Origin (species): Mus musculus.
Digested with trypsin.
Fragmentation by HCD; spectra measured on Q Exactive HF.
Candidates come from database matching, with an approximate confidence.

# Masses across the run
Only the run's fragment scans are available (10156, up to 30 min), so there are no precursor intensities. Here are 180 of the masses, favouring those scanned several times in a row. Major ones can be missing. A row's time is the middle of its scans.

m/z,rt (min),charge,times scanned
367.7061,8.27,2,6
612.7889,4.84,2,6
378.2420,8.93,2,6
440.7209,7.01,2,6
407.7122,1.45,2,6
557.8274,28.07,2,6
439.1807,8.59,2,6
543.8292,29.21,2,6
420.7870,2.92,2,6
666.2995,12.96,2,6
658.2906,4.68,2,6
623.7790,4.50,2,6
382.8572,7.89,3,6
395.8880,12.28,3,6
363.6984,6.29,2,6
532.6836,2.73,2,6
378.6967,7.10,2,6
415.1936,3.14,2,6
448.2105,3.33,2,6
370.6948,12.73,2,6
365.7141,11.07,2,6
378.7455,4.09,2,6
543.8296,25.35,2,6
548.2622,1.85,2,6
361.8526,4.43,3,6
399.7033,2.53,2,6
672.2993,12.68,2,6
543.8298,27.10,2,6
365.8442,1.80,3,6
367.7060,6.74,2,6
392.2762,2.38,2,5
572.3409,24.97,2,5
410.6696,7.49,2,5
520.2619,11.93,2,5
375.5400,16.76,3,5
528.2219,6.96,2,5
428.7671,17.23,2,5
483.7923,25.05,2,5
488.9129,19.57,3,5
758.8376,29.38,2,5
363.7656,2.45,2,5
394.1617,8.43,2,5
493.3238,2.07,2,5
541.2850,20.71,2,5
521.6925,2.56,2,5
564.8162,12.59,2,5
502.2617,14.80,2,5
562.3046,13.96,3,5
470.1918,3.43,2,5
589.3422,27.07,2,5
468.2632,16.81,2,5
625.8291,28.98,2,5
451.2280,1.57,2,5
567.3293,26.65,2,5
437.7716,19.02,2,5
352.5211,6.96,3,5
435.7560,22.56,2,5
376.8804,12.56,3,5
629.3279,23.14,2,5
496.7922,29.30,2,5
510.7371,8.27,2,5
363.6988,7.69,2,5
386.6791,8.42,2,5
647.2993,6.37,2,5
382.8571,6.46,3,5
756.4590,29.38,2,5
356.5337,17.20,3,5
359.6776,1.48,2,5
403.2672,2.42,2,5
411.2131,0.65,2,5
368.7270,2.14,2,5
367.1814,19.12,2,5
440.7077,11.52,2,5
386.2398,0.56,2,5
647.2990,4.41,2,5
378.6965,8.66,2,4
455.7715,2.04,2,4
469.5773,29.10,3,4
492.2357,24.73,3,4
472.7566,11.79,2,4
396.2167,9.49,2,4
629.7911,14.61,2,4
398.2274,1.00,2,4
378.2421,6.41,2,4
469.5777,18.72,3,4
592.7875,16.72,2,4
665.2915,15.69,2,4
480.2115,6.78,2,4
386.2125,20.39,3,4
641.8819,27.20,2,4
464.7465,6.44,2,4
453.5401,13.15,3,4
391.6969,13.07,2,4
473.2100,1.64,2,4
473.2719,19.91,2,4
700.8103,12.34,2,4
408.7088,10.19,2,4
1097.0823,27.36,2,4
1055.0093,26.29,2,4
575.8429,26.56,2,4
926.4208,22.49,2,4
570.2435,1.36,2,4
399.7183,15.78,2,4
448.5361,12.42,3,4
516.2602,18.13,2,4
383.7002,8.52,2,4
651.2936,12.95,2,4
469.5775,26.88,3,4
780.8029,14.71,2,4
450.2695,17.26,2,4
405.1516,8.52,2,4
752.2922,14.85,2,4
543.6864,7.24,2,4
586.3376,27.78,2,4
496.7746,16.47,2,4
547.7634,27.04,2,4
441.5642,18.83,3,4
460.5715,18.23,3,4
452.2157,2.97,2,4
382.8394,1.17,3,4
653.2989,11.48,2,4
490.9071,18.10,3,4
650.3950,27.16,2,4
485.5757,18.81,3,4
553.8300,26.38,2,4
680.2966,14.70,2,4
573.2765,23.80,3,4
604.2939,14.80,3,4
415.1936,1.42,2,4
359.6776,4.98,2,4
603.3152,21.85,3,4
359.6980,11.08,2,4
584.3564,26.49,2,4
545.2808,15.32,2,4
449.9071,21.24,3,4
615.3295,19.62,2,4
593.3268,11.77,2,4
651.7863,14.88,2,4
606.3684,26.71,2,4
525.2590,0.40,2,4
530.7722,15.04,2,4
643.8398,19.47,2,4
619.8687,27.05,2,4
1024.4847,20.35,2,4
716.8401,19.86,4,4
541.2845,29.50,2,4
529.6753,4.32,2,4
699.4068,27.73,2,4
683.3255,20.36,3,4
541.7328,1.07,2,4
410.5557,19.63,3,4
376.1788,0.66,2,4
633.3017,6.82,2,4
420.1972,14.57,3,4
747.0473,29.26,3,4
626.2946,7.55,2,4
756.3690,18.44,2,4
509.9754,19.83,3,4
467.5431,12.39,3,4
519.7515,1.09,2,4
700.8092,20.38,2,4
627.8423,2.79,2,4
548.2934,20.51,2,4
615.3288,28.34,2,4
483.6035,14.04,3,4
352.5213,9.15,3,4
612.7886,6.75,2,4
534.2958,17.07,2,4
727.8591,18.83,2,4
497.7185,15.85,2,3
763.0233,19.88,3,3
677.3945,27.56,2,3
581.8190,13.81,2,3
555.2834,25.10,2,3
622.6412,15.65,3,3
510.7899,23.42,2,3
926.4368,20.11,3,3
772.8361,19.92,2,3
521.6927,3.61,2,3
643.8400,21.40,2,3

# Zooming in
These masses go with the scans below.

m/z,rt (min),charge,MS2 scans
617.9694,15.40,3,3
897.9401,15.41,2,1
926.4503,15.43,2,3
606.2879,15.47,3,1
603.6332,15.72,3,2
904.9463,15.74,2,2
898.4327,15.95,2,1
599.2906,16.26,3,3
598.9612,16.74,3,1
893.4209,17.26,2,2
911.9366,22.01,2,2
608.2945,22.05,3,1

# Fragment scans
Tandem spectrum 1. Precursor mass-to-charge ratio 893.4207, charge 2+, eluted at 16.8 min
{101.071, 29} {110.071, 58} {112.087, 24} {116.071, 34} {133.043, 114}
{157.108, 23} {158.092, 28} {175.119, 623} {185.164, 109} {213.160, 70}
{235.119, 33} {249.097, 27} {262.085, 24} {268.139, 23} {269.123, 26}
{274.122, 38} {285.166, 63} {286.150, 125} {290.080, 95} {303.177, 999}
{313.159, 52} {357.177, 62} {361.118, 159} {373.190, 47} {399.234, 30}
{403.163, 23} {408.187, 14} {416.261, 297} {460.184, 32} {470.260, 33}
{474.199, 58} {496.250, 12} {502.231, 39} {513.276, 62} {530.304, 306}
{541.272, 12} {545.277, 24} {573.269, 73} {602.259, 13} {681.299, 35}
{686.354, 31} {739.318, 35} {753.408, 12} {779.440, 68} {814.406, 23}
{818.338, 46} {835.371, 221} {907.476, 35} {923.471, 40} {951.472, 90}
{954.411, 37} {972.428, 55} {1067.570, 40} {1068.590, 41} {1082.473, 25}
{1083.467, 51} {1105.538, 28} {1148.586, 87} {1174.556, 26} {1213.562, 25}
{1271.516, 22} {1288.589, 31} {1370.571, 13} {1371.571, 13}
What each peak is:
ion	m/z
y1	175.119
y2	303.177
y3	416.261
y4	530.304
y5	681.299
y7	835.371
y8	972.428
y10	1213.562
b2	213.160
b3	373.190
b4	502.231
b5	573.269
b6	686.354
b7	814.406
b8	951.472
b10	1105.538
b12	1370.571
y1-H2O	157.108
y1-NH3	158.092
y2-H2O	285.166
y2-NH3	286.150
y3-NH3	399.234
y4-NH3	513.276
y7-NH3	818.338
y9-NH3	1083.467
a2	185.164
a5	545.277
a8	923.471
internal-HP	235.119
internal-C[+57.0215]E-CO	262.085
internal-LC[+57.0215]	274.122
internal-C[+57.0215]E	290.080
internal-C[+57.0215]EA	361.118
internal-LC[+57.0215]E	403.163
internal-LC[+57.0215]EA	474.199
Q immonium	101.071
H immonium	110.071
R-NH3 immonium	112.087
C(cam) immonium	133.043
b12 isotope	1371.571
ID: VLC[+57.0215]EALQHPGC[+47.9847]NIQR - 90%

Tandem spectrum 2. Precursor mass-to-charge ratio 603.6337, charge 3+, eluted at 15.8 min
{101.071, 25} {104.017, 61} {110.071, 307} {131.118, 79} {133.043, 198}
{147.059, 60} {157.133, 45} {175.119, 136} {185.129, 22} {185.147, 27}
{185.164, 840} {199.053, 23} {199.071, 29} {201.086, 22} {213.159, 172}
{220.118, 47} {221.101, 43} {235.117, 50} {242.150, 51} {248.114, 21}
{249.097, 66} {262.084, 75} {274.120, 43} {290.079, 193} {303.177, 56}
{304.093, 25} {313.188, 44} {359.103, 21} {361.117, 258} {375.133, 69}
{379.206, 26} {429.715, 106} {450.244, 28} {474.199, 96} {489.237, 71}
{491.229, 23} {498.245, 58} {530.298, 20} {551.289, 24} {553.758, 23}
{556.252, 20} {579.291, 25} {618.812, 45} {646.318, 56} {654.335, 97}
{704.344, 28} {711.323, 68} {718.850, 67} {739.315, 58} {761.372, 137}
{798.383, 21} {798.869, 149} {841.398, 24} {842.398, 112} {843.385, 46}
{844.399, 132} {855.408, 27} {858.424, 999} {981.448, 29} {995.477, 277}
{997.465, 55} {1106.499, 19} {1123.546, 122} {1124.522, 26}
Compared with scan 1, the neutral mass is about 23.05 Da heavier. The peaks in common include that scan's b2, y1, y2 and y4. Shifted by that mass: that scan's y5 to 704.344, y7 to 858.424, y8 to 995.477.
What each peak is:
ion	m/z
y1	175.119
y2	303.177
y4	530.298
y5	704.344
y6	761.372
y7	858.424
y7++	429.715
y8	995.477
y8++	498.245
y9	1123.546
y10++	618.812
y11++	654.335
y12++	718.850
y13++	798.869
y14++	855.408
b2	213.159
y7-NH3	841.398
y9-NH3	1106.499
y9-NH3++	553.758
a2	185.164
internal-AL-CO	157.133
internal-AL	185.129
internal-EA	201.086
internal-HP	235.117
internal-LQ	242.150
internal-C[+57.0215]E-CO	262.084
internal-LC[+57.0215]	274.120
internal-C[+57.0215]E	290.079
internal-ALQ	313.188
internal-C[+57.0215]EA	361.117
internal-LQH	379.206
internal-ALQH	450.244
internal-LC[+57.0215]EA	474.199
internal-PGC[+71.0371]NI	556.252
Q immonium	101.071
H immonium	110.071
C(cam) immonium	133.043
ID: VLC[+57.0215]EALQHPGC[+71.0371]NIQR - 90%

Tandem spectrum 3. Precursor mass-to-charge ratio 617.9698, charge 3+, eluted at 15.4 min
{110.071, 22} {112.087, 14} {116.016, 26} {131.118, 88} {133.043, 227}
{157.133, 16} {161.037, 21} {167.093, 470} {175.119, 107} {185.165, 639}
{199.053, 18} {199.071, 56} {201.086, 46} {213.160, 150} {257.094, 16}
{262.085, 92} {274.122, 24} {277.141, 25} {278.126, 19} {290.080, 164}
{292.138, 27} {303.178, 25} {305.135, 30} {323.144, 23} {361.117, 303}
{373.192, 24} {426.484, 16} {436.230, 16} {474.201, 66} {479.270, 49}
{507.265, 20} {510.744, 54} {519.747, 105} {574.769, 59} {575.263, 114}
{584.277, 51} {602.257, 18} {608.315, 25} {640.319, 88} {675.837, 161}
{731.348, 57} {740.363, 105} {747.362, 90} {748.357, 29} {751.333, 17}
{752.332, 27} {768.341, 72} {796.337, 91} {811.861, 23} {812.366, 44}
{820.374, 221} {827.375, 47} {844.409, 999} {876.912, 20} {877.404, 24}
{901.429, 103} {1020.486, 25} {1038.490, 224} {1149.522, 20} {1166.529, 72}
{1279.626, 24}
Compared with scan 2, this peptide measures about 43.01 Da heavier. Shared peaks include that scan's b2, y1 and y2. Shifted by that mass, divided by the ion's charge: that scan's y5 to 747.362 (y6 here), y8 to 1038.490, y8++ to 519.747, y10++ to 640.319, y11++ to 675.837.
What each peak is:
ion	m/z
y1	175.119
y2	303.178
y6	747.362
y7	844.409
y8	1038.490
y8++	519.747
y10	1279.626
y10++	640.319
y11++	675.837
y12++	740.363
y13++	820.374
y14++	876.912
b2	213.160
b3	373.192
y7-NH3	827.375
y9-NH3	1149.522
y9-NH3++	575.263
y12-H2O++	731.348
y13-NH3++	811.861
a2	185.165
internal-EA	201.086
internal-C[+57.0215]E-CO	262.085
internal-LC[+57.0215]	274.122
internal-C[+57.0215]E	290.080
internal-H[+57.0215]P	292.138
internal-QH[+57.0215]	323.144
internal-C[+57.0215]EA	361.117
internal-LQH[+57.0215]	436.230
internal-LC[+57.0215]EA	474.201
internal-ALQH[+57.0215]	507.265
H immonium	110.071
R-NH3 immonium	112.087
C(cam) immonium	133.043
y13-NH3++ isotope	812.366
ID: VLC[+57.0215]EALQH[+57.0215]PGC[+57.0215]NIQR - 75%

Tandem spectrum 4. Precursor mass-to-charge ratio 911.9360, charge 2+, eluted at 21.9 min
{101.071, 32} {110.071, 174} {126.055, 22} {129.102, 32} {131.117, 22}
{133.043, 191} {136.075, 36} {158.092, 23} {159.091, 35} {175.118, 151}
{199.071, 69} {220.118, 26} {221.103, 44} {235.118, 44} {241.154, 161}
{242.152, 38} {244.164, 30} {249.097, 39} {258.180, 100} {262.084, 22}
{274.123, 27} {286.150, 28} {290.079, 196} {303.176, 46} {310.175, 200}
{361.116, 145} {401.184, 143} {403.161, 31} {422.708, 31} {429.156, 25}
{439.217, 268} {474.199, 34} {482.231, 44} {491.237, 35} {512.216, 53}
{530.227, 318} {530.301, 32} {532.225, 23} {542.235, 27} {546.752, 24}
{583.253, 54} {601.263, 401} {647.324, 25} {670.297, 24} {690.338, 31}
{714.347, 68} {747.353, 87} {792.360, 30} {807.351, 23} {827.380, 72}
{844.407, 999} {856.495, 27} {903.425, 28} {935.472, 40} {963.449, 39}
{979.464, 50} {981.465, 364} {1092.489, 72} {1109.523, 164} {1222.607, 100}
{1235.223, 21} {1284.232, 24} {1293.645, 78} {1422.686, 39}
Against scan 2, the neutral mass is about 13.98 Da heavier. The peaks in common include scan 2's y1, y2 and y4.
What each peak is:
ion	m/z
y1	175.118
y2	303.176
y4	530.301
y5	690.338
y6	747.353
y7	844.407
y7++	422.708
y8	981.465
y8++	491.237
y9	1109.523
y10	1222.607
y11	1293.645
y11++	647.324
y12	1422.686
b2	241.154
b3	401.184
b4	530.227
b5	601.263
b6	714.347
b8	979.464
y1-NH3	158.092
y2-NH3	286.150
y7-NH3	827.380
y9-NH3	1092.489
y9-NH3++	546.752
b4-H2O	512.216
b5-H2O	583.253
precursor-NH3++	903.425
internal-HP	235.118
internal-C[+57.0215]E-CO	262.084
internal-LC[+57.0215]	274.123
internal-C[+57.0215]E	290.079
internal-C[+57.0215]EA	361.116
internal-LC[+57.0215]E	403.161
internal-PGC[+57.0215]N	429.156
internal-LC[+57.0215]EA	474.199
internal-PGC[+57.0215]NI	542.235
internal-PGC[+57.0215]NIQ	670.297
Q immonium	101.071
H immonium	110.071
C(cam) immonium	133.043
ID: [+27.9949]-VLC[+57.0215]EALQHPGC[+57.0215]NIQR - 90%

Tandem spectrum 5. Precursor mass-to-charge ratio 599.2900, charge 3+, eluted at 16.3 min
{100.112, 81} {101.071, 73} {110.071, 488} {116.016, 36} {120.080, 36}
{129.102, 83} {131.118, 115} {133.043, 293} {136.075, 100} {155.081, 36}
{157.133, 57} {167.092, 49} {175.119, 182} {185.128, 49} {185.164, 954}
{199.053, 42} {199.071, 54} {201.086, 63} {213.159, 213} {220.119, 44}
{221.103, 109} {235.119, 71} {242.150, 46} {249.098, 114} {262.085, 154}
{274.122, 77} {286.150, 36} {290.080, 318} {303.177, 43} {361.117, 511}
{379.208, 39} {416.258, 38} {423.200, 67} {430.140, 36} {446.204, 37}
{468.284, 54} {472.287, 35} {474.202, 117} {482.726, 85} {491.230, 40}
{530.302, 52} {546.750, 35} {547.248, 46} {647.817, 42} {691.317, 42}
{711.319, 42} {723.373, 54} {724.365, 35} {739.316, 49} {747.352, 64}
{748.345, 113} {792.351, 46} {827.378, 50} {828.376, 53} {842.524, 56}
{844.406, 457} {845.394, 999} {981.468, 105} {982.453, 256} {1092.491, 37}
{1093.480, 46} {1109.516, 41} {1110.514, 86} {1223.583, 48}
Relative to scan 1, this peptide measures about 10.02 Da heavier. Shared peaks include that scan's b2, y1, y2 and y3. Shifted by that mass: scan 1's y5 to 691.317, y7 to 845.394, y8 to 982.453, y10 to 1223.583.
What each peak is:
ion	m/z
y1	175.119
y2	303.177
y3	416.258
y5	691.317
y6	748.345
y7	845.394
y7++	423.200
y8	982.453
y9	1110.514
y10	1223.583
y11++	647.817
y13++	792.351
b2	213.159
b13++	747.352
y2-NH3	286.150
y7-NH3	828.376
y9-NH3	1093.480
y9-NH3++	547.248
a2	185.164
internal-PG	155.081
internal-AL-CO	157.133
internal-AL	185.128
internal-EA	201.086
internal-HP	235.119
internal-LQ	242.150
internal-C[+57.0215]E-CO	262.085
internal-LC[+57.0215]	274.122
internal-C[+57.0215]E	290.080
internal-C[+57.0215]EA	361.117
internal-LQH	379.208
internal-PGC[+57.0215]N[+0.9840]	430.140
internal-LC[+57.0215]EA	474.202
Q immonium	101.071
H immonium	110.071
C(cam) immonium	133.043
ID: VLC[+57.0215]EALQHPGC[+57.0215]N[+0.9840]IQR - 85%; else VLC[+57.0215]EALQ[+0.9840]HPGC[+57.0215]NIQR - 10%
Localization is not certain.

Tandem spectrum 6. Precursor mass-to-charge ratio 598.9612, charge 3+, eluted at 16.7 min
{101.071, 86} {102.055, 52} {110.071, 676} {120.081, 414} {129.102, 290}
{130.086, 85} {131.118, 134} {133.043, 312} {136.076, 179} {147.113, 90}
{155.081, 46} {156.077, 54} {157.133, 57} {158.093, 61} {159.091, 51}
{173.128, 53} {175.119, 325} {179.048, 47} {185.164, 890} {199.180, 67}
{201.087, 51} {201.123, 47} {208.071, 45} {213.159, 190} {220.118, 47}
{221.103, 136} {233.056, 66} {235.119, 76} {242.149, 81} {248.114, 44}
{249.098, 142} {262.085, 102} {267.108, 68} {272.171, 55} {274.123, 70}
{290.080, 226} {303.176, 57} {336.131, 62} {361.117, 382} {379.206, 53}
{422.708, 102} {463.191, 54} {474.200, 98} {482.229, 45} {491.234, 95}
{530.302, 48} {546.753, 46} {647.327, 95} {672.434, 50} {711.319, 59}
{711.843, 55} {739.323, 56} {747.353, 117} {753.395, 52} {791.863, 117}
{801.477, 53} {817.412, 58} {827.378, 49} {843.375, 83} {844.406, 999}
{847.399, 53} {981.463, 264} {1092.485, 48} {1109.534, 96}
Compared with scan 5, this peptide measures about 0.99 Da lighter. The peaks in common include scan 5's b2, y1 and y2. Shifted by that mass, divided by the ion's charge: scan 5's y6 to 747.353, y7 to 844.406, y7++ to 422.708, y8 to 981.463, y9 to 1109.534.
What each peak is:
ion	m/z
y1	175.119
y2	303.176
y4	530.302
y6	747.353
y7	844.406
y7++	422.708
y8	981.463
y8++	491.234
y9	1109.534
y11++	647.327
y12++	711.843
y13++	791.863
b2	213.159
y1-NH3	158.093
y7-NH3	827.378
y9-NH3	1092.485
y9-NH3++	546.753
a2	185.164
internal-PG	155.081
internal-EA	201.087
internal-HP	235.119
internal-LQ	242.149
internal-C[+57.0215]E-CO	262.085
internal-LC[+57.0215]	274.123
internal-C[+57.0215]E	290.080
internal-C[+57.0215]EA	361.117
internal-LQH	379.206
internal-LC[+57.0215]EA	474.200
Q immonium	101.071
E immonium	102.055
H immonium	110.071
C(cam) immonium	133.043
ID: VLC[+57.0215]EALQHPGC[+57.0215]NIQR - 99%

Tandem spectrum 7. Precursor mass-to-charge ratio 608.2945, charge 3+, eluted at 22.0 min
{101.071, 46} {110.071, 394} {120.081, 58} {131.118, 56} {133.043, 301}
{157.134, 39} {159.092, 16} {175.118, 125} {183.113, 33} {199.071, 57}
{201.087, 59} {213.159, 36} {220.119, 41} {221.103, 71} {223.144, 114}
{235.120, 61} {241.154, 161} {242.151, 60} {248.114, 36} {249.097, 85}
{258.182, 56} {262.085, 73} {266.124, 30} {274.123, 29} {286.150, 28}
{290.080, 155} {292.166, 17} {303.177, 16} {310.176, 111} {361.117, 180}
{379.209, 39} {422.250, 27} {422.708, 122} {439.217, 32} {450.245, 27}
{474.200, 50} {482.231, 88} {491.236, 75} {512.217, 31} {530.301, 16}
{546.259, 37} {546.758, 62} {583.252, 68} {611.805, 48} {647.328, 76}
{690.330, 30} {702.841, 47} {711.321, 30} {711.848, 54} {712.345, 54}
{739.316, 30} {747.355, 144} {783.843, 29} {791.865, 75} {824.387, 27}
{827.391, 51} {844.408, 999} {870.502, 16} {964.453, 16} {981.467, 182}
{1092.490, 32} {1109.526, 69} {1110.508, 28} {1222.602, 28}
The same neutral mass as scan 4, at another charge and at about the same time. The peaks in common include that scan's y6, y7, y7++, y8, y8++, y9, y10 and y11++.
What each peak is:
ion	m/z
y1	175.118
y2	303.177
y4	530.301
y5	690.330
y6	747.355
y7	844.408
y7++	422.708
y8	981.467
y8++	491.236
y9	1109.526
y10	1222.602
y10++	611.805
y11++	647.328
y12++	711.848
y13++	791.865
b2	241.154
y2-NH3	286.150
y9-NH3	1092.490
y9-NH3++	546.758
y12-H2O++	702.841
b2-H2O	223.144
b4-H2O	512.217
b5-H2O	583.252
a2	213.159
internal-EA	201.087
internal-HP	235.120
internal-LQ	242.151
internal-C[+57.0215]E-CO	262.085
internal-QH	266.124
internal-LC[+57.0215]	274.123
internal-C[+57.0215]E	290.080
internal-C[+57.0215]EA	361.117
internal-LQH	379.209
internal-ALQH	450.245
internal-LC[+57.0215]EA	474.200
Q immonium	101.071
H immonium	110.071
C(cam) immonium	133.043
y12++ isotope	712.345
ID: [+27.9949]-VLC[+57.0215]EALQHPGC[+57.0215]NIQR - 65%

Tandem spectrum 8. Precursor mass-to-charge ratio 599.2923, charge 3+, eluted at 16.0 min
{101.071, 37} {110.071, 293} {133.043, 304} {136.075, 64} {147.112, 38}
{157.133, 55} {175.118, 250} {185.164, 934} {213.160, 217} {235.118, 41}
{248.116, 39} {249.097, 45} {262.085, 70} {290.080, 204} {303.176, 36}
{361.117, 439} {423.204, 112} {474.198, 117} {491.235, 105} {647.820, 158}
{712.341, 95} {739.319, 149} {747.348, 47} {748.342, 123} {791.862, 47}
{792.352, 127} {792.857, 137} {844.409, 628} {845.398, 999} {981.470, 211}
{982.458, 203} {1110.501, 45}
Same precursor as scan 5 and at about the same time. The peaks in common include scan 5's y2, y6, y7, y7++, y8, y9, y11++ and y13++.
What each peak is:
ion	m/z
y1	175.118
y2	303.176
y6	748.342
y7	845.398
y7++	423.204
y8	982.458
y9	1110.501
y11++	647.820
y12++	712.341
y13++	792.352
b2	213.160
b13++	747.348
a2	185.164
internal-HP	235.118
internal-C[+57.0215]E-CO	262.085
internal-C[+57.0215]E	290.080
internal-C[+57.0215]EA	361.117
Q immonium	101.071
H immonium	110.071
C(cam) immonium	133.043
y13++ isotope	792.857
ID: VLC[+57.0215]EALQHPGC[+57.0215]N[+0.9840]IQR - 70%; else VLC[+57.0215]EALQ[+0.9840]HPGC[+57.0215]NIQR - 10%; else VLC[+57.0215]EALQHPGC[+57.0215]NIQ[+0.9840]R - 10%
Localization is not certain.

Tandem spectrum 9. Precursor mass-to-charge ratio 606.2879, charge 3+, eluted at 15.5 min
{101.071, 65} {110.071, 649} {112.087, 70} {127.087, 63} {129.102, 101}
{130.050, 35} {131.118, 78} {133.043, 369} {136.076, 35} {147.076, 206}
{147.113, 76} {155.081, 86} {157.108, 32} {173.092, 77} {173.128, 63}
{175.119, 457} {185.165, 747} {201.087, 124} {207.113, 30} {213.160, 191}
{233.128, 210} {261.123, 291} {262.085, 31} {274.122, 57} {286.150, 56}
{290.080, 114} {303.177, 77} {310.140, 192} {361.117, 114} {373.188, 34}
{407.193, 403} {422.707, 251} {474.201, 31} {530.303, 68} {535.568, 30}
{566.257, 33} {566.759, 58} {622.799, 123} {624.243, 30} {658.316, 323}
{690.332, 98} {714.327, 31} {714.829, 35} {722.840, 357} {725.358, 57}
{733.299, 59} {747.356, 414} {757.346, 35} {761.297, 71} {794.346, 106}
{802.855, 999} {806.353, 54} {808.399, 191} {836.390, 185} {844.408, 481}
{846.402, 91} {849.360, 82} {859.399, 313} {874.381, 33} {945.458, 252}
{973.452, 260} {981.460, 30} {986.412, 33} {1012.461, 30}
What each peak is: none
ID: no reliable match

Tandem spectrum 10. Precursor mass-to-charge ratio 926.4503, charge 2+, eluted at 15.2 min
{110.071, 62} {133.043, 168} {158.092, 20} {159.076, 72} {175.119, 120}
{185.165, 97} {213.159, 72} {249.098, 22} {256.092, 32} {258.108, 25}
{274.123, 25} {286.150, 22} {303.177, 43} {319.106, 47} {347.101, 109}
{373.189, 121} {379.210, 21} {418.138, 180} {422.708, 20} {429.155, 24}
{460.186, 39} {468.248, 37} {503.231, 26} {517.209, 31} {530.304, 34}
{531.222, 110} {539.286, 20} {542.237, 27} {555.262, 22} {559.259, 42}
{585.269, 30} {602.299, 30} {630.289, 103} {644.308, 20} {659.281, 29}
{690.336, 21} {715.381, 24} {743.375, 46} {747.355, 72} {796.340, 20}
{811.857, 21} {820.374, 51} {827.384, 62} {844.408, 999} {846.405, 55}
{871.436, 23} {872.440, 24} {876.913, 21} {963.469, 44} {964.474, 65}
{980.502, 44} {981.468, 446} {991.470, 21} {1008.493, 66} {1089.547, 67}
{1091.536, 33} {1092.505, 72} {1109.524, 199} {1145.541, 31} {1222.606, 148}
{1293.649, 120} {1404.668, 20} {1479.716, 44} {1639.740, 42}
Relative to scan 6, this peptide measures about 57.02 Da heavier. The peaks in common include scan 6's y1, y2, y4, y6, y7, y7++, y8 and y9. Moved by the same mass, divided by the ion's charge: scan 6's y13++ to 820.374.
What each peak is:
ion	m/z
y1	175.119
y2	303.177
y4	530.304
y5	690.336
y6	747.355
y7	844.408
y7++	422.708
y8	981.468
y9	1109.524
y9++	555.262
y10	1222.606
y11	1293.649
y12	1479.716
y13	1639.740
y13++	820.374
y14++	876.913
b2	213.159
b3	373.189
b4	559.259
b5	630.289
b6	743.375
b7	871.436
b8	1008.493
y1-NH3	158.092
y2-NH3	286.150
y7-NH3	827.384
y9-NH3	1092.505
y13-NH3++	811.857
b8-NH3	991.470
b10-NH3	1145.541
a2	185.165
a5	602.299
a6	715.381
a8	980.502
internal-E[+57.0215]A	258.108
internal-LC[+57.0215]	274.123
internal-C[+57.0215]E[+57.0215]-CO	319.106
internal-C[+57.0215]E[+57.0215]	347.101
internal-LQH	379.210
internal-C[+57.0215]E[+57.0215]A	418.138
internal-PGC[+57.0215]N	429.155
internal-LC[+57.0215]E[+57.0215]	460.186
internal-LC[+57.0215]E[+57.0215]A	531.222
internal-PGC[+57.0215]NI	542.237
H immonium	110.071
C(cam) immonium	133.043
b7 isotope	872.440
ID: VLC[+57.0215]E[+57.0215]ALQHPGC[+57.0215]NIQR - 90%

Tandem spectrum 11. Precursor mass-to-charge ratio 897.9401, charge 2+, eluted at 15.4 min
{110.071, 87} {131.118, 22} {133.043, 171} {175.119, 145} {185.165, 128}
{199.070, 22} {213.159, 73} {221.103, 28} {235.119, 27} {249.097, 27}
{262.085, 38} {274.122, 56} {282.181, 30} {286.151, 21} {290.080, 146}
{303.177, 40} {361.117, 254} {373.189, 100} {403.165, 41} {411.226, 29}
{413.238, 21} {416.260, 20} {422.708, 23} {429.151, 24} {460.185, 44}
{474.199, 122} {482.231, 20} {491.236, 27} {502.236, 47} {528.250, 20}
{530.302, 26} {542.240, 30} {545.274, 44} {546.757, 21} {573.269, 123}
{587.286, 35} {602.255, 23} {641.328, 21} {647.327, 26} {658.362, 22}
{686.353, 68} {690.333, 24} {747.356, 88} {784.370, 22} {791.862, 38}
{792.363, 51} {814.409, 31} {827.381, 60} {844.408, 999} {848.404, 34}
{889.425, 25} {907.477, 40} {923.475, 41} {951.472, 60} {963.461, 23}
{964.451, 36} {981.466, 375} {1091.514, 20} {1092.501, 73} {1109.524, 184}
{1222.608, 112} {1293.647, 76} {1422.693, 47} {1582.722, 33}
The same neutral mass as scan 6, in a different charge state. Recurring here: scan 6's y6, y7, y7++, y8, y8++, y9, y11++ and y13++.
What each peak is:
ion	m/z
y1	175.119
y2	303.177
y3	416.260
y4	530.302
y5	690.333
y6	747.356
y7	844.408
y7++	422.708
y8	981.466
y8++	491.236
y9	1109.524
y10	1222.608
y11	1293.647
y11++	647.327
y12	1422.693
y13	1582.722
y13++	791.862
y14++	848.404
b2	213.159
b3	373.189
b4	502.236
b5	573.269
b6	686.353
b7	814.409
b8	951.472
y2-NH3	286.151
y7-NH3	827.381
y9-NH3	1092.501
y9-NH3++	546.757
a2	185.165
a5	545.274
a6	658.362
a8	923.475
precursor-NH3++	889.425
internal-HP	235.119
internal-C[+57.0215]E-CO	262.085
internal-LC[+57.0215]	274.122
internal-C[+57.0215]E	290.080
internal-C[+57.0215]EA	361.117
internal-LC[+57.0215]E	403.165
internal-PGC[+57.0215]N	429.151
internal-LC[+57.0215]EA	474.199
internal-PGC[+57.0215]NI	542.240
H immonium	110.071
C(cam) immonium	133.043
y13++ isotope	792.363
ID: VLC[+57.0215]EALQHPGC[+57.0215]NIQR - 99%

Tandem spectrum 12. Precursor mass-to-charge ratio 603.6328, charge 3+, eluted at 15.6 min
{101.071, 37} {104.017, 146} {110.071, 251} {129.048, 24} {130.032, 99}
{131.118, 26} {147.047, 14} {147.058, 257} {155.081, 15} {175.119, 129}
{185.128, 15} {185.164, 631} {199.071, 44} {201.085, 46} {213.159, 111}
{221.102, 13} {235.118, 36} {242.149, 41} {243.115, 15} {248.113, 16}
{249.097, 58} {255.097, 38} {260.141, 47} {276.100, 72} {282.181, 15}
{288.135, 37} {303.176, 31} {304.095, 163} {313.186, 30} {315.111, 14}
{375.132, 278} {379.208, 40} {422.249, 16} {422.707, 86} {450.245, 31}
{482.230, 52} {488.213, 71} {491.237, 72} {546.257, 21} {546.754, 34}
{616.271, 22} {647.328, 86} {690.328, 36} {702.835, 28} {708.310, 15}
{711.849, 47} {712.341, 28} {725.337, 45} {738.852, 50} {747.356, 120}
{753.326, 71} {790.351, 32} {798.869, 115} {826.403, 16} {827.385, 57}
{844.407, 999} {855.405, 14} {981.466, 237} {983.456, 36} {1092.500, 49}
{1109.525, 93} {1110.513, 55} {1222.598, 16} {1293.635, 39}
Same precursor as scan 2 and at about the same time. A modification may sit on another residue here, which would move the fragments between the two sites. Recurring here: scan 2's b2, y1, y2, y13++ and y14++.
What each peak is:
ion	m/z
y1	175.119
y2	303.176
y5	690.328
y6	747.356
y7	844.407
y7++	422.707
y8	981.466
y8++	491.237
y9	1109.525
y10	1222.598
y11	1293.635
y11++	647.328
y12++	711.849
y13++	798.869
y14++	855.405
b2	213.159
y7-NH3	827.385
y9-NH3	1092.500
y9-NH3++	546.754
y12-H2O++	702.835
y13-NH3++	790.351
a2	185.164
internal-PG	155.081
internal-AL	185.128
internal-EA	201.085
internal-HP	235.118
internal-LQ	242.149
internal-LC[+71.0371]-CO	260.141
internal-C[+71.0371]E-CO	276.100
internal-LC[+71.0371]	288.135
internal-C[+71.0371]E	304.095
internal-ALQ	313.186
internal-PGC[+57.0215]	315.111
internal-C[+71.0371]EA	375.132
internal-LQH	379.208
internal-ALQH	450.245
internal-LC[+71.0371]EA	488.213
Q immonium	101.071
H immonium	110.071
ID: VLC[+71.0371]EALQHPGC[+57.0215]NIQR - 90%

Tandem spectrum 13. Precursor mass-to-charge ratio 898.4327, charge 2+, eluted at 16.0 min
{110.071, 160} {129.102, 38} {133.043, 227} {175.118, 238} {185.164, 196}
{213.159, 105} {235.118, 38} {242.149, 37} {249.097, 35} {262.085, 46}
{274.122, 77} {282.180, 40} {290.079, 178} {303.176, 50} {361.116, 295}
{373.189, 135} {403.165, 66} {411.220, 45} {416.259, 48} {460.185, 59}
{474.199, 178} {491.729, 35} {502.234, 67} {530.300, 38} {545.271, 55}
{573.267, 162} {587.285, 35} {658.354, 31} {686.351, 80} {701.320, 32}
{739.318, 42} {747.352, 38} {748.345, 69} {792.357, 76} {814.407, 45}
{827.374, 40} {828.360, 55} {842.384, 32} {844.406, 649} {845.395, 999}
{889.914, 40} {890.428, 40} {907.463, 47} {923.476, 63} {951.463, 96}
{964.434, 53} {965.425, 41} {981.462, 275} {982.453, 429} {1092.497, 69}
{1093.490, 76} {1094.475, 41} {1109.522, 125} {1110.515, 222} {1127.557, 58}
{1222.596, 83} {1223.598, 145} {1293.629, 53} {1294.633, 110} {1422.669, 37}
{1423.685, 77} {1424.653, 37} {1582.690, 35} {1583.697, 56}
Same neutral mass as scan 5, in a different charge state and at about the same time. Recurring here: that scan's y2, y3, y6, y7, y8, y9, y10 and y13++.
What each peak is:
ion	m/z
y1	175.118
y2	303.176
y3	416.259
y6	748.345
y7	845.395
y8	982.453
y8++	491.729
y9	1110.515
y10	1223.598
y11	1294.633
y12	1423.685
y13	1583.697
y13++	792.357
b2	213.159
b3	373.189
b4	502.234
b5	573.267
b6	686.351
b7	814.407
b8	951.463
b13++	747.352
y7-NH3	828.360
y8-NH3	965.425
y9-NH3	1093.490
a2	185.164
a5	545.271
a6	658.354
a8	923.476
precursor-NH3++	889.914
internal-HP	235.118
internal-LQ	242.149
internal-C[+57.0215]E-CO	262.085
internal-LC[+57.0215]	274.122
internal-C[+57.0215]E	290.079
internal-C[+57.0215]EA	361.116
internal-LC[+57.0215]E	403.165
internal-LC[+57.0215]EA	474.199
H immonium	110.071
C(cam) immonium	133.043
ID: VLC[+57.0215]EALQHPGC[+57.0215]N[+0.9840]IQR - 75%

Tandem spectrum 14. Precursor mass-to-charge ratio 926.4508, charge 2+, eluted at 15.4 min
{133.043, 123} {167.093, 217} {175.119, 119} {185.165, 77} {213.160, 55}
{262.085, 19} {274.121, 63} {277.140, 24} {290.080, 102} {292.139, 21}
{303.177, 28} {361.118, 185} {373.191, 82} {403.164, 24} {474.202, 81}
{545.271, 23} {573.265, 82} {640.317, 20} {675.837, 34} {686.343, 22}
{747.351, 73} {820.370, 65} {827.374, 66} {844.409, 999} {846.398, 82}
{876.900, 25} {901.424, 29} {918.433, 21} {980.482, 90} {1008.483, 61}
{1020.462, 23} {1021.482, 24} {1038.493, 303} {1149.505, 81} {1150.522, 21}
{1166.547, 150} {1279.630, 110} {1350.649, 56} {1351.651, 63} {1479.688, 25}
The same precursor as scan 10 and at about the same time. A modification may sit on another residue here, which would move the fragments between the two sites. Recurring here: that scan's b8, y1, y2, y6, y7, y12, y13++ and y14++.
What each peak is:
ion	m/z
y1	175.119
y2	303.177
y6	747.351
y7	844.409
y8	1038.493
y9	1166.547
y10	1279.630
y10++	640.317
y11	1350.649
y11++	675.837
y12	1479.688
y13++	820.370
y14++	876.900
b2	213.160
b3	373.191
b5	573.265
b6	686.343
b8	1008.483
y7-NH3	827.374
y8-NH3	1021.482
y9-NH3	1149.505
a2	185.165
a5	545.271
internal-C[+57.0215]E-CO	262.085
internal-LC[+57.0215]	274.121
internal-C[+57.0215]E	290.080
internal-H[+57.0215]P	292.139
internal-C[+57.0215]EA	361.118
internal-LC[+57.0215]E	403.164
internal-LC[+57.0215]EA	474.202
C(cam) immonium	133.043
y11 isotope	1351.651
ID: VLC[+57.0215]EALQH[+57.0215]PGC[+57.0215]NIQR - 90%

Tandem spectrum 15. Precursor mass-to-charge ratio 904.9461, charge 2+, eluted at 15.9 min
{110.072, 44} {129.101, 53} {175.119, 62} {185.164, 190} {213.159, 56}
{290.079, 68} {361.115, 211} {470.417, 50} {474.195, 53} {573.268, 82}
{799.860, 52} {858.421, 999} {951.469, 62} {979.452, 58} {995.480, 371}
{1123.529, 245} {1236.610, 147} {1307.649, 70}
The same neutral mass as scan 2, in a different charge state and at about the same time. Recurring here: that scan's b2, y1, y7, y8 and y9.
What each peak is:
ion	m/z
y1	175.119
y7	858.421
y8	995.480
y9	1123.529
y10	1236.610
y11	1307.649
b2	213.159
b5	573.268
b8	951.469
a2	185.164
internal-C[+57.0215]E	290.079
internal-C[+57.0215]EA	361.115
H immonium	110.072
ID: VLC[+57.0215]EALQHPGC[+71.0371]NIQR - 70%

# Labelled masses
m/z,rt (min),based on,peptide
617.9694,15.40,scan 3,VLC[+57.0215]EALQH[+57.0215]PGC[+57.0215]NIQR (uncertain)
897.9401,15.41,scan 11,VLC[+57.0215]EALQHPGC[+57.0215]NIQR
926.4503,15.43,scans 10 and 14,VLC[+57.0215]E[+57.0215]ALQHPGC[+57.0215]NIQR
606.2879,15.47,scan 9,unknown
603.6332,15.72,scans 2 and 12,VLC[+71.0371]EALQHPGC[+57.0215]NIQR
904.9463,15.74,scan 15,VLC[+57.0215]EALQHPGC[+71.0371]NIQR (uncertain)
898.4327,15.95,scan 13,VLC[+57.0215]EALQHPGC[+57.0215]N[+0.9840]IQR (uncertain)
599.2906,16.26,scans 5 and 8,VLC[+57.0215]EALQHPGC[+57.0215]N[+0.9840]IQR (site uncertain)
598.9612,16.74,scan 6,VLC[+57.0215]EALQHPGC[+57.0215]NIQR
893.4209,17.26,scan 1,VLC[+57.0215]EALQHPGC[+47.9847]NIQR
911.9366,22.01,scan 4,[+27.9949]-VLC[+57.0215]EALQHPGC[+57.0215]NIQR
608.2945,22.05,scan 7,[+27.9949]-VLC[+57.0215]EALQHPGC[+57.0215]NIQR (uncertain)